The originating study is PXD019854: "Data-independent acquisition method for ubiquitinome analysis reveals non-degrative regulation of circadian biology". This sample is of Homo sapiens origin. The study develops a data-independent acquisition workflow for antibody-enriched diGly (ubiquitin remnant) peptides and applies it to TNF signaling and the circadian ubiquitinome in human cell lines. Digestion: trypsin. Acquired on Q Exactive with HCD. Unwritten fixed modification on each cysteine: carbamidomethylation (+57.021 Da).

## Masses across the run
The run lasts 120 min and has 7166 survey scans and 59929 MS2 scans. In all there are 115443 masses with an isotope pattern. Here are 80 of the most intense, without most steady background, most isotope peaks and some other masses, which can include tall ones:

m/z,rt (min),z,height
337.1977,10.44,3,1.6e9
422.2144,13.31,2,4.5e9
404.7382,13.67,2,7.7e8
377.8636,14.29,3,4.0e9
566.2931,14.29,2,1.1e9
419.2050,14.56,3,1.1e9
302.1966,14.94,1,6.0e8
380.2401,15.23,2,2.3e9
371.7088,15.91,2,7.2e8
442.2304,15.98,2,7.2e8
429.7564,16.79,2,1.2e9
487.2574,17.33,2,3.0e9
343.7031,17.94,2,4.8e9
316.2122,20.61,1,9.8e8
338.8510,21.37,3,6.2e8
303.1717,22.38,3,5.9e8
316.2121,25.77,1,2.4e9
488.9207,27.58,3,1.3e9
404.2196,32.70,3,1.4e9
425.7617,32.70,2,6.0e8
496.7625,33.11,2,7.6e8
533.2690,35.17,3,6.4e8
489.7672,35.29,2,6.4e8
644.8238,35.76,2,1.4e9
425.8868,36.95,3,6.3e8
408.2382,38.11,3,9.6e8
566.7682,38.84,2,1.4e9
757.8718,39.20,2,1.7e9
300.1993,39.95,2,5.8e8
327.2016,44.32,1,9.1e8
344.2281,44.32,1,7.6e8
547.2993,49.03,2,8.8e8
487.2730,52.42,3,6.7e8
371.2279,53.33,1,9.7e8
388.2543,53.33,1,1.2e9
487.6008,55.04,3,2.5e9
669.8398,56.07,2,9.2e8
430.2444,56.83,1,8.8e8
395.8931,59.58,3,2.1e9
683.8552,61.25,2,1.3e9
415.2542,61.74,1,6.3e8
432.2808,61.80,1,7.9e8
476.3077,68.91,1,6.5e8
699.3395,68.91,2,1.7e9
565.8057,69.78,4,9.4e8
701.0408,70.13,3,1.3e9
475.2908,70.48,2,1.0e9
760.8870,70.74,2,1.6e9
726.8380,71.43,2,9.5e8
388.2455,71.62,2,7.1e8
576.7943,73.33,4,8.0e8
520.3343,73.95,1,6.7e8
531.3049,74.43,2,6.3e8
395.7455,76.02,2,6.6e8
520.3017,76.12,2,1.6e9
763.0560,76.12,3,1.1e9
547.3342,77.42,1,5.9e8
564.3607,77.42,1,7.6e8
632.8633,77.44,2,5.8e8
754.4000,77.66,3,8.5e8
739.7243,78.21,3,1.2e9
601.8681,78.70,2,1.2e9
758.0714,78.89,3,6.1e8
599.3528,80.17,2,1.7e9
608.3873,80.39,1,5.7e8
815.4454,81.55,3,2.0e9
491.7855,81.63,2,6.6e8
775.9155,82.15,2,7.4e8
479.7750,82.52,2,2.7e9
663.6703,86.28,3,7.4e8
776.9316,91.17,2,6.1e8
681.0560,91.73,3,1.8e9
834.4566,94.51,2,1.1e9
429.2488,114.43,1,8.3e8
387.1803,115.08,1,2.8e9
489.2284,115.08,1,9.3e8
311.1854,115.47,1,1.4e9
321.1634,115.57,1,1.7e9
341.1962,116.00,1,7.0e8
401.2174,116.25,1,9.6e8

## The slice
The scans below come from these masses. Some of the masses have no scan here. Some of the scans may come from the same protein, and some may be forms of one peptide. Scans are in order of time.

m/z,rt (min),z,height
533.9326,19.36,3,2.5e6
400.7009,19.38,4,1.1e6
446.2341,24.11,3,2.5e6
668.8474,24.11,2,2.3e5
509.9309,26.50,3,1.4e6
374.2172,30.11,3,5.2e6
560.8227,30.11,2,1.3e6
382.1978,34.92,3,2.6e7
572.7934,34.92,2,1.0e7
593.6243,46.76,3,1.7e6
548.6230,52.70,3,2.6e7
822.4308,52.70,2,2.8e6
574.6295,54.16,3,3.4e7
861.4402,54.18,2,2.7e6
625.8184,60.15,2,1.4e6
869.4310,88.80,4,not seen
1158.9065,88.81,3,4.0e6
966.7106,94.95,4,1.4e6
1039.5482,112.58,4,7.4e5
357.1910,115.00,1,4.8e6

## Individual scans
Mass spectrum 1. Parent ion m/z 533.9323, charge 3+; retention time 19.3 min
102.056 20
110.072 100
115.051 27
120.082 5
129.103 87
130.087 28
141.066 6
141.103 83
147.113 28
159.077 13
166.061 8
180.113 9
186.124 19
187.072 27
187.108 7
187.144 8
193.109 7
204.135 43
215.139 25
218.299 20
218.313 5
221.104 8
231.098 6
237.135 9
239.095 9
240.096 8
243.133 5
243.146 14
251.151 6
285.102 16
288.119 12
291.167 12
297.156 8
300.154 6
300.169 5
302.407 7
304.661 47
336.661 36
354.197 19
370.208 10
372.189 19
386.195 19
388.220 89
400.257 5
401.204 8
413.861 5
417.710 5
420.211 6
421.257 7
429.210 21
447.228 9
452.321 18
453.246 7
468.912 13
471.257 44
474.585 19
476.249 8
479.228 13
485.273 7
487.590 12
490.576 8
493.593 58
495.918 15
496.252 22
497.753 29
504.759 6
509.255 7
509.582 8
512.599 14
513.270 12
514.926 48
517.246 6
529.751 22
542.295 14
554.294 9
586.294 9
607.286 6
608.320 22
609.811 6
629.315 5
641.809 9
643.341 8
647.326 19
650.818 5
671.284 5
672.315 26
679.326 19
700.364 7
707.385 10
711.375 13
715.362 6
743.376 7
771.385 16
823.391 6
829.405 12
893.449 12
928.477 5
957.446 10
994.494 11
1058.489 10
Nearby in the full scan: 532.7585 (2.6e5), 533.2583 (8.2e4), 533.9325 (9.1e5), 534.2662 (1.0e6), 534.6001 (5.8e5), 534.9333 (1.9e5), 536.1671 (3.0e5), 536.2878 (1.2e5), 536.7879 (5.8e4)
Rank 1: K(gg)GEITGEVHM(ox)PSGK (confidence 0.99)
From: Filamin-B (FLNB, O75369)
Peak annotations: y1 = 147.113, y2 = 204.135, y3 = 291.167, y4 = 388.220, y6 = 672.315, y6++ = 336.661, y7 = 771.385, y7++ = 386.195, y9 = 957.446, y9++ = 479.228, y10 = 1058.489, y10++ = 529.751, y11++ = 586.294, y12++ = 650.818, y13++ = 679.326, b2 = 300.169, b3 = 429.210, b4 = 542.295, b5 = 643.341, b6 = 700.364, b7 = 829.405, b8 = 928.477, y1-H2O = 129.103, y1-NH3 = 130.087, y2-H2O = 186.124, y2-NH3 = 187.108, y4-H2O = 370.208, y5-CH4SO = 471.257, y5-H2O = 517.246, y6-CH4SO = 608.320, y6-CH4SO++ = 304.661, y7-CH4SO = 707.385, y7-CH4SO++ = 354.197, y9-CH4SO = 893.449, y9-CH4SO++ = 447.228, y10-CH4SO = 994.494, y10-CH4SO++ = 497.753, y11-CH4SO++ = 554.294, y12-H2O++ = 641.809, y13-CH4SO++ = 647.326, precursor-CH4SO+++ = 512.599, int TGE = 288.119, int GEI = 300.154, int GEIT = 401.204, Imm-E = 102.056, Imm-H = 110.072

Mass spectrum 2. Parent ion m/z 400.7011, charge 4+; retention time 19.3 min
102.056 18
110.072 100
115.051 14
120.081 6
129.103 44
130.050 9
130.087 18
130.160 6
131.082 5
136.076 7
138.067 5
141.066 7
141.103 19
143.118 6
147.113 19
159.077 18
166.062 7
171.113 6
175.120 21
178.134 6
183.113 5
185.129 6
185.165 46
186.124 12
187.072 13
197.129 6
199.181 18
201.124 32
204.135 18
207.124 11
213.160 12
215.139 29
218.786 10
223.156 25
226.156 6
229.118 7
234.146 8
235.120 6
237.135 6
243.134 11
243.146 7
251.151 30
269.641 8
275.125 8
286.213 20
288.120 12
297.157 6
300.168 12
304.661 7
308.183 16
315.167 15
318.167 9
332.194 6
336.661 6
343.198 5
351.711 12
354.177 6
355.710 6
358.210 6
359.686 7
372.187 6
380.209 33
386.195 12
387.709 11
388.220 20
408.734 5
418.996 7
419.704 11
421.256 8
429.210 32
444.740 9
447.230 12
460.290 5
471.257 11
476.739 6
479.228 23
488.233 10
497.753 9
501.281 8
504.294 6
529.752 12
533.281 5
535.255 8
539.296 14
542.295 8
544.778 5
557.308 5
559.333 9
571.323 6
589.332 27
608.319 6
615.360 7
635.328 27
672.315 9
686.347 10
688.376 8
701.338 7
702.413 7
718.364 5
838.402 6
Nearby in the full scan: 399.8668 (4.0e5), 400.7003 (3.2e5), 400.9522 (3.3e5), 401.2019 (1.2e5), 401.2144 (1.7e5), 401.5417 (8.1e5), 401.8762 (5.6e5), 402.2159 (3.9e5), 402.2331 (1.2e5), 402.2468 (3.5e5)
Same neutral mass as scan 1, in a different charge state and at about the same time. Shared peaks include scan 1's y1, y2, y4, y6, y6++, y7++, y9++ and y10++.
Rank 1: K(gg)GEITGEVHM(ox)PSGK (confidence 0.99)
From: Filamin-B (FLNB, O75369)
Peak annotations: y1 = 147.113, y2 = 204.135, y4 = 388.220, y5 = 535.255, y6 = 672.315, y6++ = 336.661, y7++ = 386.195, y9++ = 479.228, y10++ = 529.752, b2 = 300.168, b3 = 429.210, b4 = 542.295, y1-H2O = 129.103, y1-NH3 = 130.087, y2-H2O = 186.124, y5-CH4SO = 471.257, y6-CH4SO = 608.319, y6-CH4SO++ = 304.661, y9-CH4SO++ = 447.230, y10-CH4SO++ = 497.753, int TGE = 288.120, Imm-E = 102.056, Imm-H = 110.072

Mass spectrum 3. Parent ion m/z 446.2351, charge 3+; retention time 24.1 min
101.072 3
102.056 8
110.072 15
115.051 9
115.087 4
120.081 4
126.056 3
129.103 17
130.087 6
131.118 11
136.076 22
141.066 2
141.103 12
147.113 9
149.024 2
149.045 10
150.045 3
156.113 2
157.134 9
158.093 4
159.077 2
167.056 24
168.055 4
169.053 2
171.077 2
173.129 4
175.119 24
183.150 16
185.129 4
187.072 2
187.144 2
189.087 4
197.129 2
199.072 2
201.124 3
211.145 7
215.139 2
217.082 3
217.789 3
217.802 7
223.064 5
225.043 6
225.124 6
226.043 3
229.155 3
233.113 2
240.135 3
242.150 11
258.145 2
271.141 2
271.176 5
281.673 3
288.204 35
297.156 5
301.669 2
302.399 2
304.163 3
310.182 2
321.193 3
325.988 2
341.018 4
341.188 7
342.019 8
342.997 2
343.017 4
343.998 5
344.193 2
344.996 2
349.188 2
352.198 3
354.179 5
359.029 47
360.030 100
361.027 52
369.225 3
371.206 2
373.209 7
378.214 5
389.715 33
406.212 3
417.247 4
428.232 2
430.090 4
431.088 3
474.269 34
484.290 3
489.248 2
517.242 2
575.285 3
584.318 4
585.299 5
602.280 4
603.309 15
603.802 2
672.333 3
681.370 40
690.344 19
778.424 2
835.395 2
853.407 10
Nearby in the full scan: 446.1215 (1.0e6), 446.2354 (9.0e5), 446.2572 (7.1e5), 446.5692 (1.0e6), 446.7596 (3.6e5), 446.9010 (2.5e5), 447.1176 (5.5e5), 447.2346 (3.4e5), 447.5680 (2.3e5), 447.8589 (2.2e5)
Rank 1: IQK(gg)YSEGEIR (confidence 0.99)
From: Ubiquitin carboxyl-terminal hydrolase isozyme L5 (UCHL5, Q9Y5K5)
Peak annotations: y1 = 175.119, y2 = 288.204, y3 = 417.247, y4 = 474.269, y5 = 603.309, y6 = 690.344, y7 = 853.407, b2 = 242.150, b3 = 484.290, y1-NH3 = 158.093, y2-NH3 = 271.176, y5-H2O = 585.299, y6-H2O = 672.333, y7-H2O = 835.395, b2-NH3 = 225.124, Imm-Q = 101.072, Imm-E = 102.056, Imm-Y = 136.076

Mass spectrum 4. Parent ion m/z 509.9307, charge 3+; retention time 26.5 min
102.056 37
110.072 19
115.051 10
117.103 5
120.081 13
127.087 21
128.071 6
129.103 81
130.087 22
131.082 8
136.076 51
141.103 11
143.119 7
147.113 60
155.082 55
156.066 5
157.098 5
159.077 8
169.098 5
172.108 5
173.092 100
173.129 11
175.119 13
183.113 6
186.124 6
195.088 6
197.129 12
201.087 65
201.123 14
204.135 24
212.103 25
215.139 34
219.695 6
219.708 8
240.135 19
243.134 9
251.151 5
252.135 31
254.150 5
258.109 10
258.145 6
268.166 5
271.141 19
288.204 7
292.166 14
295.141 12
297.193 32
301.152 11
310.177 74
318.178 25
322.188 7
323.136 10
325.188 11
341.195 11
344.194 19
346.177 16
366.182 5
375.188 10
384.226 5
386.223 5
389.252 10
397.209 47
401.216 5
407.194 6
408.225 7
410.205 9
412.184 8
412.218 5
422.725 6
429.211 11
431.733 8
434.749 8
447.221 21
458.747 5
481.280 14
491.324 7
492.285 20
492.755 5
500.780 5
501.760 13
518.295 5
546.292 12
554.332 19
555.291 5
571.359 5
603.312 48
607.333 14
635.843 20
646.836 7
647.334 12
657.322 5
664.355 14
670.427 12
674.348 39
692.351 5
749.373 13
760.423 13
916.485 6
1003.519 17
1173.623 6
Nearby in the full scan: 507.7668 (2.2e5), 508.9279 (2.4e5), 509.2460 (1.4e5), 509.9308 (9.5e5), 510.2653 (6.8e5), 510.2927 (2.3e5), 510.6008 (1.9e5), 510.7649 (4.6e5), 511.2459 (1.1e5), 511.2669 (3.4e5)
Rank 1: AEGPGLSK(gg)AGVENGK (confidence 0.99)
From: Filamin-B (FLNB, O75369)
Peak annotations: y1 = 147.113, y2 = 204.135, y3 = 318.178, y4 = 447.221, y5 = 546.292, y6 = 603.312, y7 = 674.348, y8 = 916.485, y8++ = 458.747, y9 = 1003.519, y11 = 1173.623, y12++ = 635.843, y13++ = 664.355, b2 = 201.087, b3 = 258.109, b5 = 412.184, y1-H2O = 129.103, y1-NH3 = 130.087, y2-H2O = 186.124, y3-NH3 = 301.152, y4-H2O = 429.211, y7-NH3 = 657.322, a2 = 173.092, int GPG = 212.103, int GLS-H2O = 240.135, int GLS = 258.145, int PGL = 268.166, int GPGL = 325.188, int SK(gg)A = 401.216, Imm-E = 102.056

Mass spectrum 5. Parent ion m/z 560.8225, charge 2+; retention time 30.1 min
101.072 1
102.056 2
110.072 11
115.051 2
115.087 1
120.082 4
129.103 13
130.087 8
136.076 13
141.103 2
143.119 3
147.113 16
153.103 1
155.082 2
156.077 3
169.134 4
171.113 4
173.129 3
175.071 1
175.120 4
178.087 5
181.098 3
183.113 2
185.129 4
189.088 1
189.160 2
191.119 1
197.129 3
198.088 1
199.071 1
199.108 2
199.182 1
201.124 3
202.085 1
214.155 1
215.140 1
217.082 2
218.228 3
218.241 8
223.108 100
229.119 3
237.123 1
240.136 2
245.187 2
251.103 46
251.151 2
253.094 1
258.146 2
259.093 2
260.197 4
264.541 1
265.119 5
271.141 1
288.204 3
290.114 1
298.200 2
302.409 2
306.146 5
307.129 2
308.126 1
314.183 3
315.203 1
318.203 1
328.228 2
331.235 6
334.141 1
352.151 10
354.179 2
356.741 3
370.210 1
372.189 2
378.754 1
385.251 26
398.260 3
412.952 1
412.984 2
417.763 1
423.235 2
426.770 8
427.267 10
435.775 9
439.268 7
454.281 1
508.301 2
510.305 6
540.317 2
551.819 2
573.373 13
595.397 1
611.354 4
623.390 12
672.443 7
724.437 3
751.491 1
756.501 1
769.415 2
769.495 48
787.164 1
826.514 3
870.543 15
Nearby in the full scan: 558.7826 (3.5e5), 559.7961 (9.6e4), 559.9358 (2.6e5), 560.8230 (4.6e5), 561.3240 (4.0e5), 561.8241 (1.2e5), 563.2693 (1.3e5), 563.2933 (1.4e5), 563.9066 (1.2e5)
Rank 1: SYTPVK(gg)AIK (confidence 0.99)
From: Filamin-B (FLNB, O75369)
Peak annotations: y1 = 147.113, y2 = 260.197, y3 = 331.235, y4 = 573.373, y5 = 672.443, y6 = 769.495, y6++ = 385.251, y7 = 870.543, y7++ = 435.775, b2 = 251.103, b3 = 352.151, y1-H2O = 129.103, y1-NH3 = 130.087, y7-H2O++ = 426.770, y8-H2O++ = 508.301, b3-H2O = 334.141, a2 = 223.108, precursor-H2O++ = 551.819, int PV-CO = 169.134, int TP-CO = 171.113, int TP-H2O = 181.098, int AI = 185.129, int PV = 197.129, int TP = 199.108, int YT-CO = 237.123, int YT = 265.119, int K(gg)A = 314.183, int K(gg)AI = 427.267, int PVK(gg) = 439.268, int PVK(gg)A = 510.305, int TPVK(gg) = 540.317, int PVK(gg)AI = 623.390, Imm-Y = 136.076

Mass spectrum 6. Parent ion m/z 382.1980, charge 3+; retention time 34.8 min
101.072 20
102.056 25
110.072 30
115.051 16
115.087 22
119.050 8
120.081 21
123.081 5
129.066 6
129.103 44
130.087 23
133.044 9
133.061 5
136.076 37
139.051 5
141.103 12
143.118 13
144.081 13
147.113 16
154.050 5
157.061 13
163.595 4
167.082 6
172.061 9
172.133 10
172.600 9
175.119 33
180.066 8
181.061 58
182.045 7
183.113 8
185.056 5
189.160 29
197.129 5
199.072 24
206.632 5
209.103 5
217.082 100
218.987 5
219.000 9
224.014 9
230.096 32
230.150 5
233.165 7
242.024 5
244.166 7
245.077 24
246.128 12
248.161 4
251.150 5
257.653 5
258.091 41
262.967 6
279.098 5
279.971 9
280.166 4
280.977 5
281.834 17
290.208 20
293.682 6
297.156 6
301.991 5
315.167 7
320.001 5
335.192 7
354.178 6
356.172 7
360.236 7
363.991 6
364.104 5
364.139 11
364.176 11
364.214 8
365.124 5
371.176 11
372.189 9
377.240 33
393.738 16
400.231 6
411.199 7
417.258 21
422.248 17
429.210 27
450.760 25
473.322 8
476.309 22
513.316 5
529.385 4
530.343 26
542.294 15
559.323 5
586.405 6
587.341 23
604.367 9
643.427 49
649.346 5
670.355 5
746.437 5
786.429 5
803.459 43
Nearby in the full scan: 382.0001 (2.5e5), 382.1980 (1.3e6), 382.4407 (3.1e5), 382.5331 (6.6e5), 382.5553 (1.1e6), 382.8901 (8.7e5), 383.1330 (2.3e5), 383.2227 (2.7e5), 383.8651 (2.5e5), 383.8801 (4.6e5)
Rank 1: DEPCLLK(gg)R (confidence 0.99)
From: Filamin-B (FLNB, O75369)
Peak annotations: y1 = 175.119, y2 = 417.258, y3 = 530.343, y4 = 643.427, y5 = 803.459, y6++ = 450.760, b2 = 245.077, y2-NH3 = 400.231, y3-NH3 = 513.316, y5-NH3 = 786.429, a2 = 217.082, int PCL = 371.176, Imm-E = 102.056, Imm-C(cam) = 133.044

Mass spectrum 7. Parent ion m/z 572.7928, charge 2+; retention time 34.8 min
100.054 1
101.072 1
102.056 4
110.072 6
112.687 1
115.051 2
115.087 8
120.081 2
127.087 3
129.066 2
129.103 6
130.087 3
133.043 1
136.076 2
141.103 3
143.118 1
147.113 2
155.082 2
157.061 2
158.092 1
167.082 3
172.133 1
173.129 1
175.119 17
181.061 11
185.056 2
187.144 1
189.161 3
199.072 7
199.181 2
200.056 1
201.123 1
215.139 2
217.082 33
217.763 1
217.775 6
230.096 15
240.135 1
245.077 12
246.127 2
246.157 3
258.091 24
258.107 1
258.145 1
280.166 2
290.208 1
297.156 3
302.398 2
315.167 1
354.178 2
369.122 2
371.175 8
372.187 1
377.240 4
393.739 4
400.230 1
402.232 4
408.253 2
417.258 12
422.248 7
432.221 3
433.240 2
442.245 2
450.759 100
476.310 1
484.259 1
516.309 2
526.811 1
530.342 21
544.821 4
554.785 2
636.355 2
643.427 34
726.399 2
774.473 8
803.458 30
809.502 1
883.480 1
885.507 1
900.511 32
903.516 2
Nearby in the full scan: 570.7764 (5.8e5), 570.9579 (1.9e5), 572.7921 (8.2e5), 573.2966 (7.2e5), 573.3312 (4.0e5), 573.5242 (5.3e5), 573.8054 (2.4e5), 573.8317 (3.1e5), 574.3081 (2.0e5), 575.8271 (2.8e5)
Same neutral mass as scan 6, at another charge and at about the same time. Recurring here: that scan's b2, y1, y2, y3, y4, y5 and y6++.
Rank 1: DEPCLLK(gg)R (confidence 0.99)
From: Filamin-B (FLNB, O75369)
Peak annotations: y1 = 175.119, y2 = 417.258, y3 = 530.342, y4 = 643.427, y5 = 803.458, y5++ = 402.232, y6 = 900.511, y6++ = 450.759, b2 = 245.077, y1-NH3 = 158.092, y2-NH3 = 400.230, y6-NH3 = 883.480, y6-NH3++ = 442.245, a2 = 217.082, int PC-CO = 230.096, int PC = 258.091, int PCL = 371.175, int PCLL = 484.259, int PCLLK(gg) = 726.399, Imm-E = 102.056, Imm-C(cam) = 133.043

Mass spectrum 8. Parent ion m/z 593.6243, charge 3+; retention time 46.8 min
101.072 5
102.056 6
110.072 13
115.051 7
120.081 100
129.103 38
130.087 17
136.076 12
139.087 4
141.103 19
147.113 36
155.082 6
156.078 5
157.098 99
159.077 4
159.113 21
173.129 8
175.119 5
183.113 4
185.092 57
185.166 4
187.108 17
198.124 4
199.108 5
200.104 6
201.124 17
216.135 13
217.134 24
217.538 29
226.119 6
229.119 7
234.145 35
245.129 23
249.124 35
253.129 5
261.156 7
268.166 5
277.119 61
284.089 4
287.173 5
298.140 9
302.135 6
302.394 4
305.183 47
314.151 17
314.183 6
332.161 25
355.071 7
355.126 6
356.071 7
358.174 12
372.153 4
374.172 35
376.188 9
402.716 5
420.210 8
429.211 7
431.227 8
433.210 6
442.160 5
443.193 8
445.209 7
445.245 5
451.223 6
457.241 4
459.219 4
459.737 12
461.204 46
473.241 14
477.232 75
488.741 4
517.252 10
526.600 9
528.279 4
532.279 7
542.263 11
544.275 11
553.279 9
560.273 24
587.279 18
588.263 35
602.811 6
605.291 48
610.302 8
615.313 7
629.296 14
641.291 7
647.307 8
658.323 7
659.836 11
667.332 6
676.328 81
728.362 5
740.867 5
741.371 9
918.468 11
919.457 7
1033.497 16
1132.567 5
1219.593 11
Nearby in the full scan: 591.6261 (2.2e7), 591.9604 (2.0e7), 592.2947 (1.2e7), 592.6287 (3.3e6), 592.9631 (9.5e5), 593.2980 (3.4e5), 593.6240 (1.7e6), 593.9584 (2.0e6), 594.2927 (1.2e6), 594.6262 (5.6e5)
Rank 1: SPFEVSVDK(gg)AQGDASK (confidence 0.99)
From: Filamin-B (FLNB, O75369)
Peak annotations: y1 = 147.113, y2 = 234.145, y3 = 305.183, y4 = 420.210, y5 = 477.232, y6 = 605.291, y7 = 676.328, y8 = 918.468, y8++ = 459.737, y9 = 1033.497, y9++ = 517.252, y10 = 1132.567, y11 = 1219.593, y11++ = 610.302, y12++ = 659.836, b2 = 185.092, b3 = 332.161, b4 = 461.204, b5 = 560.273, b6 = 647.307, y1-H2O = 129.103, y1-NH3 = 130.087, y2-H2O = 216.135, y3-H2O = 287.173, y5-H2O = 459.219, y6-H2O = 587.279, y6-NH3 = 588.263, y7-H2O = 658.323, y8-NH3++ = 451.223, b3-H2O = 314.151, b4-H2O = 443.193, b5-H2O = 542.263, b6-H2O = 629.296, b7-H2O = 728.362, a2 = 157.098, a4 = 433.210, a5 = 532.279, int AS = 159.077, int VS-CO = 159.113, int VS = 187.108, int AQ = 200.104, int EV-CO = 201.124, int PF-CO = 217.134, int EV = 229.119, int PF = 245.129, int FE-CO = 249.124, int FE = 277.119, int SVD = 302.135, int K(gg)A = 314.183, int DK(gg) = 358.174, int AQGD = 372.153, int PFE = 374.172, int FEV = 376.188, int DK(gg)A = 429.211, int VDK(gg) = 457.241, int PFEV = 473.241, int VDK(gg)A = 528.279, int SVDK(gg) = 544.275, Imm-Q = 101.072, Imm-E = 102.056, Imm-F = 120.081

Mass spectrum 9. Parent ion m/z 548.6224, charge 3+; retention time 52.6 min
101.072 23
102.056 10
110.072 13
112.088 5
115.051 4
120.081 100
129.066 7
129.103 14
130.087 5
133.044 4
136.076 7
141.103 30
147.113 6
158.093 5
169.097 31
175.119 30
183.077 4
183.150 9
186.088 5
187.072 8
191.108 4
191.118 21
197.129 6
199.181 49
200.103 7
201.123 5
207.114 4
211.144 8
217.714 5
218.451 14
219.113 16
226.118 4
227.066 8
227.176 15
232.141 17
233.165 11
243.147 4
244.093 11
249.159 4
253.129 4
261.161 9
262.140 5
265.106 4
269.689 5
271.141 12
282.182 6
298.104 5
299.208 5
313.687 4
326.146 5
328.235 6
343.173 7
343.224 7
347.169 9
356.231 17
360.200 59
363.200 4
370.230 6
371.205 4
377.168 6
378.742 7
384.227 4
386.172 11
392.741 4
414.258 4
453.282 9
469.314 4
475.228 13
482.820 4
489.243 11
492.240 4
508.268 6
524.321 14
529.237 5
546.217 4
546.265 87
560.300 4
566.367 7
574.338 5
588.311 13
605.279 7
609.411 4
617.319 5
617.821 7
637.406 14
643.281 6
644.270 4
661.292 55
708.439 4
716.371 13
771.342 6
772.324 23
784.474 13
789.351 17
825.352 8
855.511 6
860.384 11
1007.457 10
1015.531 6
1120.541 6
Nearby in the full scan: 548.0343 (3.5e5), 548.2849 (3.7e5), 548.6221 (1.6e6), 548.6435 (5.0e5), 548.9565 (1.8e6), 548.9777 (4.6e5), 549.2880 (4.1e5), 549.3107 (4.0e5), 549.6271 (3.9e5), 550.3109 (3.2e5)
Rank 1: APLK(gg)IFAQDGEGQR (confidence 0.99)
From: Filamin-B (FLNB, O75369)
Peak annotations: y1 = 175.119, y3 = 360.200, y4 = 489.243, y5 = 546.265, y6 = 661.292, y7 = 789.351, y8 = 860.384, y9 = 1007.457, y10 = 1120.541, b2 = 169.097, b3 = 282.182, b4 = 524.321, b5 = 637.406, b6 = 784.474, b6++ = 392.741, b7 = 855.511, y1-NH3 = 158.093, y3-NH3 = 343.173, y5-NH3 = 529.237, y6-H2O = 643.281, y6-NH3 = 644.270, y7-H2O = 771.342, y7-NH3 = 772.324, y7-H2O++ = 386.172, b6-NH3++ = 384.227, a2 = 141.103, a5 = 609.411, int PL-CO = 183.150, int GQ = 186.088, int GE = 187.072, int FA-CO = 191.118, int AQ = 200.103, int PL = 211.144, int FA = 219.113, int IF-CO = 233.165, int QD = 244.093, int IF = 261.161, int LK(gg)-CO = 328.235, int LK(gg) = 356.231, int PLK(gg) = 453.282, int LK(gg)I = 469.314, int PLK(gg)I = 566.367, int K(gg)IFA = 574.338, Imm-Q = 101.072, Imm-E = 102.056, Imm-R-NH3 = 112.088, Imm-F = 120.081

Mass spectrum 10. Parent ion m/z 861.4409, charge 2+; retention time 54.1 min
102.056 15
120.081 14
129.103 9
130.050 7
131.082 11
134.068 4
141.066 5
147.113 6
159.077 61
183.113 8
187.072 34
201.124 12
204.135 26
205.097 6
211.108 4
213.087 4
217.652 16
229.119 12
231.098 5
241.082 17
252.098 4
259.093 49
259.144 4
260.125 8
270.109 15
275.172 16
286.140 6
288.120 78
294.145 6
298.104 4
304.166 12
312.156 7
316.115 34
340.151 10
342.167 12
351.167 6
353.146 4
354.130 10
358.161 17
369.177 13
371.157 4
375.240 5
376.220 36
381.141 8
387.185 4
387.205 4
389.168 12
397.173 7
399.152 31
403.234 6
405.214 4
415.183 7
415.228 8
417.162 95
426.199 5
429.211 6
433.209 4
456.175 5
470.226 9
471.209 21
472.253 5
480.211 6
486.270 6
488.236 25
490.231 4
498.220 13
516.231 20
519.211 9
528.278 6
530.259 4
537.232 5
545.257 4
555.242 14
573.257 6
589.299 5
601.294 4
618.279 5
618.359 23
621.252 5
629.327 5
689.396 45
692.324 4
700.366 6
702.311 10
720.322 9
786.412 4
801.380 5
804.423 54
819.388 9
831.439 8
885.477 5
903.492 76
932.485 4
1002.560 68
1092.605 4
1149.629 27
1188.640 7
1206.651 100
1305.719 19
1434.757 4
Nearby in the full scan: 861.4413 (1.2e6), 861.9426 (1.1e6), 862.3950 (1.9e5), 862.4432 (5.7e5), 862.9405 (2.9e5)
Rank 1: TGEEVGFVVDAK(gg)TAGK (confidence 0.99)
From: Filamin-B (FLNB, O75369)
Peak annotations: y1 = 147.113, y2 = 204.135, y3 = 275.172, y4 = 376.220, y5 = 618.359, y6 = 689.396, y7 = 804.423, y8 = 903.492, y9 = 1002.560, y10 = 1149.629, y11 = 1206.651, y12 = 1305.719, y13 = 1434.757, b2 = 159.077, b3 = 288.120, b4 = 417.162, b5 = 516.231, b6 = 573.257, b7 = 720.322, b8 = 819.388, y1-H2O = 129.103, y7-H2O = 786.412, y8-H2O = 885.477, y11-H2O = 1188.640, b2-H2O = 141.066, b3-H2O = 270.109, b4-H2O = 399.152, b5-H2O = 498.220, b6-H2O = 555.242, b7-H2O = 702.311, b8-H2O = 801.380, a2 = 131.082, a3 = 260.125, a4 = 389.168, a5 = 488.236, a6 = 545.257, a7 = 692.324, int GE = 187.072, int EV-CO = 201.124, int GF = 205.097, int EV-H2O = 211.108, int EV = 229.119, int EE-CO = 231.098, int EE-H2O = 241.082, int EE = 259.093, int EVG = 286.140, int GEE-H2O = 298.104, int VGF = 304.166, int GEE = 316.115, int EEV-H2O = 340.151, int EEV = 358.161, int VGFV = 403.234, int GEEV = 415.183, int AK(gg)T = 415.228, int DAK(gg) = 429.211, int EVGF = 433.209, int K(gg)TAG = 472.253, int AK(gg)TA = 486.270, int VDAK(gg) = 528.278, int DAK(gg)T = 530.259, Imm-E = 102.056, Imm-F = 120.081

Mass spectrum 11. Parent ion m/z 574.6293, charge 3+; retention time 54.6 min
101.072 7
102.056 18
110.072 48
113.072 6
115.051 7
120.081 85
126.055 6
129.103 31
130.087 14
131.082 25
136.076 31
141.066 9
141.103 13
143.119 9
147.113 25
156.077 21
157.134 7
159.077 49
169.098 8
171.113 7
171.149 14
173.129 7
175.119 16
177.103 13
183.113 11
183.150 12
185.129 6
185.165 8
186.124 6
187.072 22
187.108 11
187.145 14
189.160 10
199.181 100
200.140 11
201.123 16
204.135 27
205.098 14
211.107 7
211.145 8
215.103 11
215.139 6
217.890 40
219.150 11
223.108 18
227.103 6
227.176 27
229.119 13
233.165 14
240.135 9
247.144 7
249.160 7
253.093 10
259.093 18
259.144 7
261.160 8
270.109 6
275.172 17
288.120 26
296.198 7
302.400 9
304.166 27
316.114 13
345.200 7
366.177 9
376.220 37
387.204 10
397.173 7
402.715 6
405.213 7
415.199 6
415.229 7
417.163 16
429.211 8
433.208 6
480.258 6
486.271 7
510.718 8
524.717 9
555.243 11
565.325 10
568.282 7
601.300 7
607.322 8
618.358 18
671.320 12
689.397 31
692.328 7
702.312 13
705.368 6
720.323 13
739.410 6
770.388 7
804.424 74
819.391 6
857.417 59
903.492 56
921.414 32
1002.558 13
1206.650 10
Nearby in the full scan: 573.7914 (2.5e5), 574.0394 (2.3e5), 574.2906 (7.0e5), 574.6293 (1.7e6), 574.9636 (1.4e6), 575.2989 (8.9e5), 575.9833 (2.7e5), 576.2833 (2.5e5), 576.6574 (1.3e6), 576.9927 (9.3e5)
The same neutral mass as scan 10, in a different charge state and at about the same time. The peaks in common include scan 10's y3, y4, y5, y6, y7, y8, y9 and y11.
Rank 1: TGEEVGFVVDAK(gg)TAGK (confidence 0.99)
From: Filamin-B (FLNB, O75369)
Peak annotations: y1 = 147.113, y2 = 204.135, y3 = 275.172, y4 = 376.220, y5 = 618.358, y6 = 689.397, y6++ = 345.200, y7 = 804.424, y7++ = 402.715, y8 = 903.492, y9 = 1002.558, y11 = 1206.650, b2 = 159.077, b3 = 288.120, b4 = 417.163, b7 = 720.323, b8 = 819.391, y1-H2O = 129.103, y1-NH3 = 130.087, y2-H2O = 186.124, y2-NH3 = 187.108, b2-H2O = 141.066, b3-H2O = 270.109, b6-H2O = 555.243, b7-H2O = 702.312, a2 = 131.082, a7 = 692.328, int VGF = 304.166, int GEE = 316.114, int AK(gg)T = 415.229, int DAK(gg) = 429.211, int EVGF = 433.208, int AK(gg)TA = 486.271, Imm-E = 102.056, Imm-F = 120.081

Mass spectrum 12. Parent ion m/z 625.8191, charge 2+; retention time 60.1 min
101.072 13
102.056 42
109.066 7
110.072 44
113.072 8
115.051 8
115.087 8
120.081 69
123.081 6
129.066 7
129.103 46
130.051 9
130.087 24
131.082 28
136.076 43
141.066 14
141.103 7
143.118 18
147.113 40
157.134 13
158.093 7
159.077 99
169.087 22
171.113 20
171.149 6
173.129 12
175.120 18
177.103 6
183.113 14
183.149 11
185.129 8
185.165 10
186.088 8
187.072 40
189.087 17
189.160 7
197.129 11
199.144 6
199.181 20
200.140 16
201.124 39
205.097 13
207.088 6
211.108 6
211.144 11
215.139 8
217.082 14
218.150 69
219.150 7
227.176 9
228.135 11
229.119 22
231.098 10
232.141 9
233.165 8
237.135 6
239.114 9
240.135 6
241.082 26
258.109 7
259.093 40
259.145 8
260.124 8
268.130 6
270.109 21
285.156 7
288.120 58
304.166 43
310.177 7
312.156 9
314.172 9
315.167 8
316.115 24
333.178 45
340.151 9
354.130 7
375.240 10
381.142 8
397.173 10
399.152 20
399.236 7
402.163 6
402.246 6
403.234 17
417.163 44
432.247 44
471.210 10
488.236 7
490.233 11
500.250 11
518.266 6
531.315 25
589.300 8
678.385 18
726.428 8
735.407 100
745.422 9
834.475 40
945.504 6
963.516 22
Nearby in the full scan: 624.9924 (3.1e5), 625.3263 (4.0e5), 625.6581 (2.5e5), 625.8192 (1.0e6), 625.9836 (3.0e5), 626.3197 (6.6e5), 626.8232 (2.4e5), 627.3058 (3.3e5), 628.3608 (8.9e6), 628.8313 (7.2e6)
Compared with scan 11, the neutral mass is about 471.24 Da lighter. Shared peaks include scan 11's b2, b3, b4 and y1. Moved by the same mass: scan 11's y6 to 218.150 (y2 here), y7 to 333.178 (y3 here), y8 to 432.247 (y4 here), y9 to 531.315 (y5 here), y11 to 735.407 (y7 here).
Rank 1: TGEEVGFVVDAK (confidence 0.99)
From: Filamin-B (FLNB, O75369)
Peak annotations: y1 = 147.113, y2 = 218.150, y3 = 333.178, y4 = 432.247, y5 = 531.315, y6 = 678.385, y7 = 735.407, y8 = 834.475, y9 = 963.516, b2 = 159.077, b3 = 288.120, b4 = 417.163, y1-H2O = 129.103, y1-NH3 = 130.087, y2-H2O = 200.140, y2-NH3 = 201.124, y3-H2O = 315.167, y9-H2O = 945.504, b2-H2O = 141.066, b3-H2O = 270.109, b4-H2O = 399.152, a2 = 131.082, a3 = 260.124, int VV-CO = 171.149, int GF-CO = 177.103, int GE = 187.072, int VV = 199.144, int GF = 205.097, int EV-H2O = 211.108, int EV = 229.119, int EE-CO = 231.098, int EE-H2O = 241.082, int EE = 259.093, int VGF = 304.166, int VVD = 314.172, int GEE = 316.115, int VGFV = 403.234, Imm-E = 102.056, Imm-F = 120.081

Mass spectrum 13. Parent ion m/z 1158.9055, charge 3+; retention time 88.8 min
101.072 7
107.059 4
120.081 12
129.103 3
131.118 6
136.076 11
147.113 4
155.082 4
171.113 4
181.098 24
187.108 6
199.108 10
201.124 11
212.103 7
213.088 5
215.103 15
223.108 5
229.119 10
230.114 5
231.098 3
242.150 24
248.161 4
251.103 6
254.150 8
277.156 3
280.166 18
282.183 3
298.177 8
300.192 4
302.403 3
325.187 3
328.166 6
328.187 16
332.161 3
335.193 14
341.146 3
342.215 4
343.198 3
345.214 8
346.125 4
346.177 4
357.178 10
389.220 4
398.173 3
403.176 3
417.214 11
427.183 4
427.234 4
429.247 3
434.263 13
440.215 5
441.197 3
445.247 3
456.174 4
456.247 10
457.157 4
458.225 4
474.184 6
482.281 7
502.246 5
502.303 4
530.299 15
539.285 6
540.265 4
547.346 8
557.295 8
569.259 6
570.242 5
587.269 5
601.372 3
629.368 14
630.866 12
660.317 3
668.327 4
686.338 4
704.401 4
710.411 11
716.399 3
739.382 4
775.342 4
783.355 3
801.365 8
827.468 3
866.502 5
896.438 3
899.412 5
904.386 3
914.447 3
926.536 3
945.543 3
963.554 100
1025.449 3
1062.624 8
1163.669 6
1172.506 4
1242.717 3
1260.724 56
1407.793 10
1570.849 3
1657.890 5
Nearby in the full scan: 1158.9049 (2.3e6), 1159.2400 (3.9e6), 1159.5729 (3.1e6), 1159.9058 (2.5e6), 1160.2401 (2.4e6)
Rank 1: VDIQTEDLEDGTCK(gg)VSYFPTVPGVYIVSTK (confidence 0.99)
From: Filamin-B (FLNB, O75369)
Peak annotations: y1 = 147.113, y2 = 248.161, y3 = 335.193, y4 = 434.263, y5 = 547.346, y6 = 710.411, y8 = 866.502, y9 = 963.554, y9++ = 482.281, y10 = 1062.624, y11 = 1163.669, y12 = 1260.724, y12++ = 630.866, y13 = 1407.793, y13++ = 704.401, y14 = 1570.849, y15 = 1657.890, b2 = 215.103, b3 = 328.187, b4 = 456.247, b5 = 557.295, b6 = 686.338, b7 = 801.365, b8 = 914.447, y1-H2O = 129.103, y9-H2O = 945.543, y12-H2O = 1242.717, b5-H2O = 539.285, b5-NH3 = 540.265, b6-H2O = 668.327, b7-H2O = 783.355, b8-H2O = 896.438, a2 = 187.108, a3 = 300.192, int PG = 155.082, int PT-CO = 171.113, int PT-H2O = 181.098, int PT = 199.108, int TV = 201.124, int QT-H2O = 212.103, int TE-H2O = 213.088, int SY-CO = 223.108, int DI = 229.119, int QT = 230.114, int TE = 231.098, int IQ = 242.150, int SY = 251.103, int VPG = 254.150, int YI = 277.156, int PTV-H2O = 280.166, int PTV = 298.177, int IQT-H2O = 325.187, int FPT-H2O = 328.166, int K(gg)V = 342.215, int IQT = 343.198, int TED = 346.125, int FPT = 346.177, int DIQ = 357.178, int SYF = 398.173, int CK(gg) = 403.176, int PGVY = 417.214, int K(gg)VS = 429.247, int FPTV = 445.247, int DIQT = 458.225, int QTED = 474.184, int CK(gg)V = 502.246, int PGVYI = 530.299, int PGVYIV = 629.368, Imm-Q = 101.072, Imm-F = 120.081, Imm-Y = 136.076

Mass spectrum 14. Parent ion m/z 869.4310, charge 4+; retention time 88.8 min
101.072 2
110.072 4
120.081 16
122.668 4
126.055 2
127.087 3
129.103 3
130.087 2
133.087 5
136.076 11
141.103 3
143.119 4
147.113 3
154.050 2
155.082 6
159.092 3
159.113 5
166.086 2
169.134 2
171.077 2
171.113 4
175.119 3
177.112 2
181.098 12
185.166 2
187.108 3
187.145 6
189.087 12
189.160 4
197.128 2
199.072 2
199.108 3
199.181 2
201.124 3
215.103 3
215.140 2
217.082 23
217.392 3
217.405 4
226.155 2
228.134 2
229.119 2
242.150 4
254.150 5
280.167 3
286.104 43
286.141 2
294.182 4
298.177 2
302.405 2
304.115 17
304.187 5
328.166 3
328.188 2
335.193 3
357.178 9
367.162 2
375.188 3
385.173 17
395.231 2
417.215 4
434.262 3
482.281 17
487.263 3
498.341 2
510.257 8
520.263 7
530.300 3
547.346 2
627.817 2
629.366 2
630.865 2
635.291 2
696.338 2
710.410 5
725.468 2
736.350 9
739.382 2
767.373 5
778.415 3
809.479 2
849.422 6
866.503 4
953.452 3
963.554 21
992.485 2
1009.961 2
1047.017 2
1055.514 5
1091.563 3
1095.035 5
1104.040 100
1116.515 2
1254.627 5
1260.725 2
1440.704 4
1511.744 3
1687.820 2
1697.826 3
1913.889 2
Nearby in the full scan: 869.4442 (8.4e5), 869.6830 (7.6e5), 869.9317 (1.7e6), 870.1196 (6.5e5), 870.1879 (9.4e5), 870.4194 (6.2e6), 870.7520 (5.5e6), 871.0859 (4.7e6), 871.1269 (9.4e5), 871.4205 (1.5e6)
The same neutral mass as scan 13, at another charge and at about the same time. Recurring here: scan 13's y4, y5, y6, y8, y9, y9++, y12 and y12++.
Rank 1: VDIQTEDLEDGTCK(gg)VSYFPTVPGVYIVSTK (confidence 0.90)
From: Filamin-B (FLNB, O75369)
Peak annotations: y1 = 147.113, y3 = 335.193, y4 = 434.262, y5 = 547.346, y6 = 710.410, y7 = 809.479, y8 = 866.503, y9 = 963.554, y9++ = 482.281, y12 = 1260.725, y12++ = 630.865, b2 = 215.103, b3 = 328.188, y1-H2O = 129.103, y1-NH3 = 130.087, a2 = 187.108, Imm-Q = 101.072, Imm-F = 120.081, Imm-Y = 136.076

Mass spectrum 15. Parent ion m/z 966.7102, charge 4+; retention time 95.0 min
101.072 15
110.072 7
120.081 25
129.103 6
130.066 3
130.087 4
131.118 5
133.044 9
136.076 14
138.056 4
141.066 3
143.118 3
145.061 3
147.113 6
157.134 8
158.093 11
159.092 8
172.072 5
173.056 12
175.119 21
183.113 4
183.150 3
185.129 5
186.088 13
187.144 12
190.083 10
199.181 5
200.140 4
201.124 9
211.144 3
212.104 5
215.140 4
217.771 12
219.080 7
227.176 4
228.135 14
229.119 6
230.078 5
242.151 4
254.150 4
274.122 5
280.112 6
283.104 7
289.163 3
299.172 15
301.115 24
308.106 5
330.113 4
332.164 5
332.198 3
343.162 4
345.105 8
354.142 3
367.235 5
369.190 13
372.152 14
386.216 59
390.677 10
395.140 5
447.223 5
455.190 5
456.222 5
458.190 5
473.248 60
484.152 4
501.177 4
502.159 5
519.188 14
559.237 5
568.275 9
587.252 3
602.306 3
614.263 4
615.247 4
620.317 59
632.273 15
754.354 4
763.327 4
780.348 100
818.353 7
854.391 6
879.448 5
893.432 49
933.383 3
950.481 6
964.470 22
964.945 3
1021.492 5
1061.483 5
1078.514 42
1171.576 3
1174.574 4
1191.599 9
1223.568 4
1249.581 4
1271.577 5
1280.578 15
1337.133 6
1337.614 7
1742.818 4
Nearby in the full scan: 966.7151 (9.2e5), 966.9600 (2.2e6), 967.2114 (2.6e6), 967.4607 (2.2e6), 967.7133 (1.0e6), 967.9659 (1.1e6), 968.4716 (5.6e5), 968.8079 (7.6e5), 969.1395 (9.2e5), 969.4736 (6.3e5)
Rank 1: DGQAM(ox)LWDLNEGK(gg)HLYTLDGGDIINALCFSPNR (confidence 0.99)
From: Small ribosomal subunit protein RACK1 (RACK1, P63244)
Peak annotations: y1 = 175.119, y2 = 289.163, y3 = 386.216, y4 = 473.248, y5 = 620.317, y6 = 780.348, y6++ = 390.677, y7 = 893.432, y7++ = 447.223, y8 = 964.470, y9 = 1078.514, y10 = 1191.599, b2 = 173.056, b3 = 301.115, b4 = 372.152, b5 = 519.188, b6 = 632.273, b7 = 818.353, b8 = 933.383, b22++ = 1280.578, y1-NH3 = 158.093, y3-NH3 = 369.190, y4-NH3 = 456.222, y5-H2O = 602.306, y6-NH3 = 763.327, y9-NH3 = 1061.483, y10-NH3 = 1174.574, b3-H2O = 283.104, b4-H2O = 354.142, b5-CH4SO = 455.190, b5-H2O = 501.177, b5-NH3 = 502.159, b6-CH4SO = 568.275, b6-H2O = 614.263, b6-NH3 = 615.247, b7-CH4SO = 754.354, b14-H2O++ = 854.391, b22-H2O++ = 1271.577, a2 = 145.061, int AL-CO = 157.134, int AL = 185.129, int GQ = 186.088, int TL-CO = 187.144, int II-CO = 199.181, int LN-CO = 200.140, int DL-CO = 201.124, int PN = 212.104, int TL = 215.140, int AM(ox) = 219.080, int II = 227.176, int LN = 228.135, int DL = 229.119, int DGG = 230.078, int LC = 274.122, int CF-CO = 280.112, int INA = 299.172, int CF = 308.106, int AM(ox)L = 332.164, int DLN = 343.162, int DGGD = 345.105, int CFS = 395.140, Imm-Q = 101.072, Imm-H = 110.072, Imm-F = 120.081, Imm-C(cam) = 133.044, Imm-Y = 136.076, Imm-W = 159.092

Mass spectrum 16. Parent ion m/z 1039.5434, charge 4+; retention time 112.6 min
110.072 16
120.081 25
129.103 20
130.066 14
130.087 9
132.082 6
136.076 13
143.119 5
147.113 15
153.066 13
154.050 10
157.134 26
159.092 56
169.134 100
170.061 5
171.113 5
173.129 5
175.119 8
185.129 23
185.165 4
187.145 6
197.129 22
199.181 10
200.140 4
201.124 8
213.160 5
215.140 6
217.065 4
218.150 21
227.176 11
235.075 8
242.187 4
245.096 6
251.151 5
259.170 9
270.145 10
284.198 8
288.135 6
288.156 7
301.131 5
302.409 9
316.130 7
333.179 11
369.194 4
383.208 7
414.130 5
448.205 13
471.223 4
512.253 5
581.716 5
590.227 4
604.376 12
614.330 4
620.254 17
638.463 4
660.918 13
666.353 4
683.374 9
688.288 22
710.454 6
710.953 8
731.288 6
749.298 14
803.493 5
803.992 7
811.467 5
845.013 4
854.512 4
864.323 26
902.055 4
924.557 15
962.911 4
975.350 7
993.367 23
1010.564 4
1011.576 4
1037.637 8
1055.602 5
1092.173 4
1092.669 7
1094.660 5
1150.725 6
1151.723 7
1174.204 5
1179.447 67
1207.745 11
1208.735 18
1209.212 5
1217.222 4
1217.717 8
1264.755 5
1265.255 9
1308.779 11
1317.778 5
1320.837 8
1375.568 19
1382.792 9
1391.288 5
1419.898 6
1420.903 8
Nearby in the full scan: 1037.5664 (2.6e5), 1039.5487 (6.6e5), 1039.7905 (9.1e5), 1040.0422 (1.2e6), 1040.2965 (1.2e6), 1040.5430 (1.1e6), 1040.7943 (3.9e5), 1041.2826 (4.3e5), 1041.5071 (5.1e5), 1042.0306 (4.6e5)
Rank 1: AIVDGNLKLILGLVWTLILHYSISM(ox)PVWEDEGDDDAK (confidence 0.99)
From: Filamin-B (FLNB, O75369)
Peak annotations: y1 = 147.113, y2 = 218.150, y3 = 333.179, y4 = 448.205, y6 = 620.254, y7 = 749.298, y8 = 864.323, y9 = 993.367, y10 = 1179.447, y10++ = 590.227, y12 = 1375.568, y12++ = 688.288, b2 = 185.129, b3 = 284.198, b7 = 683.374, b8 = 811.467, b9 = 924.557, b10 = 1037.637, b11 = 1150.725, b12 = 1207.745, b12++ = 604.376, b13 = 1320.837, b13++ = 660.918, b14 = 1419.898, b14++ = 710.454, b15++ = 803.493, b20++ = 1092.173, b22++ = 1217.222, y1-H2O = 129.103, y1-NH3 = 130.087, y2-H2O = 200.140, y2-NH3 = 201.124, y7-H2O = 731.288, y9-H2O = 975.350, y10-NH3++ = 581.716, b7-NH3 = 666.353, b16-H2O++ = 845.013, b23-H2O++ = 1264.755, b23-NH3++ = 1265.255, a2 = 157.134, int LG-CO = 143.119, int PV-CO = 169.134, int LG = 171.113, int IV-CO = 185.165, int TL-CO = 187.145, int PV = 197.129, int LI-CO = 199.181, int IV = 213.160, int TL = 215.140, int SM(ox)-H2O = 217.065, int LI = 227.176, int SM(ox) = 235.075, int LK = 242.187, int M(ox)P = 245.096, int LH = 251.151, int SIS-H2O = 270.145, int WT = 288.135, int SIS = 288.156, int HY = 301.131, int WE = 316.130, int PVW = 383.208, int PVWE = 512.253, Imm-H = 110.072, Imm-Y = 136.076, Imm-W = 159.092, b14++ 13C = 710.953, b15++ 13C = 803.992, b20++ 13C = 1092.669, b11 13C = 1151.723, b22++ 13C = 1217.717, b14 13C = 1420.903

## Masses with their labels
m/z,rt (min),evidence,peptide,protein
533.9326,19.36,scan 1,K(gg)GEITGEVHM(ox)PSGK,FLNB
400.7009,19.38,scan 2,K(gg)GEITGEVHM(ox)PSGK,FLNB
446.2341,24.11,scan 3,IQK(gg)YSEGEIR,UCHL5
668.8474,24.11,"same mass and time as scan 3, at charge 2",IQK(gg)YSEGEIR,UCHL5
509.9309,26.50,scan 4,AEGPGLSK(gg)AGVENGK,FLNB
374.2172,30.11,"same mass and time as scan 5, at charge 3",SYTPVK(gg)AIK,FLNB
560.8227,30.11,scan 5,SYTPVK(gg)AIK,FLNB
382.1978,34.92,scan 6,DEPCLLK(gg)R,FLNB
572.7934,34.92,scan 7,DEPCLLK(gg)R,FLNB
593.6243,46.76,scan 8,SPFEVSVDK(gg)AQGDASK,FLNB
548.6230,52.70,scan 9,APLK(gg)IFAQDGEGQR,FLNB
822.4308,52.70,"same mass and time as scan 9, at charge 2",APLK(gg)IFAQDGEGQR,FLNB
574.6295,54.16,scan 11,TGEEVGFVVDAK(gg)TAGK,FLNB
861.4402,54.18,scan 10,TGEEVGFVVDAK(gg)TAGK,FLNB
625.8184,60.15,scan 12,TGEEVGFVVDAK,FLNB
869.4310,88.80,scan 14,VDIQTEDLEDGTCK(gg)VSYFPTVPGVYIVSTK,FLNB
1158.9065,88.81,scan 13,VDIQTEDLEDGTCK(gg)VSYFPTVPGVYIVSTK,FLNB
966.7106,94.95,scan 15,DGQAM(ox)LWDLNEGK(gg)HLYTLDGGDIINALCFSPNR,RACK1
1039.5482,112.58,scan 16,AIVDGNLKLILGLVWTLILHYSISM(ox)PVWEDEGDDDAK,FLNB
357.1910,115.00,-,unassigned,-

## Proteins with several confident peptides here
- Scans 1, 2, 4, 5, 6, 7, 8, 9, 10, 11, 12, 13, 14 and 16: 10 peptides of Filamin-B (FLNB, O75369). These scans cover residues 101-137, 341-356, 678-691, 707-715, 850-864, 1630-1645, 1757-1770, 1949-1956 and 2045-2074 of its 2602 residues.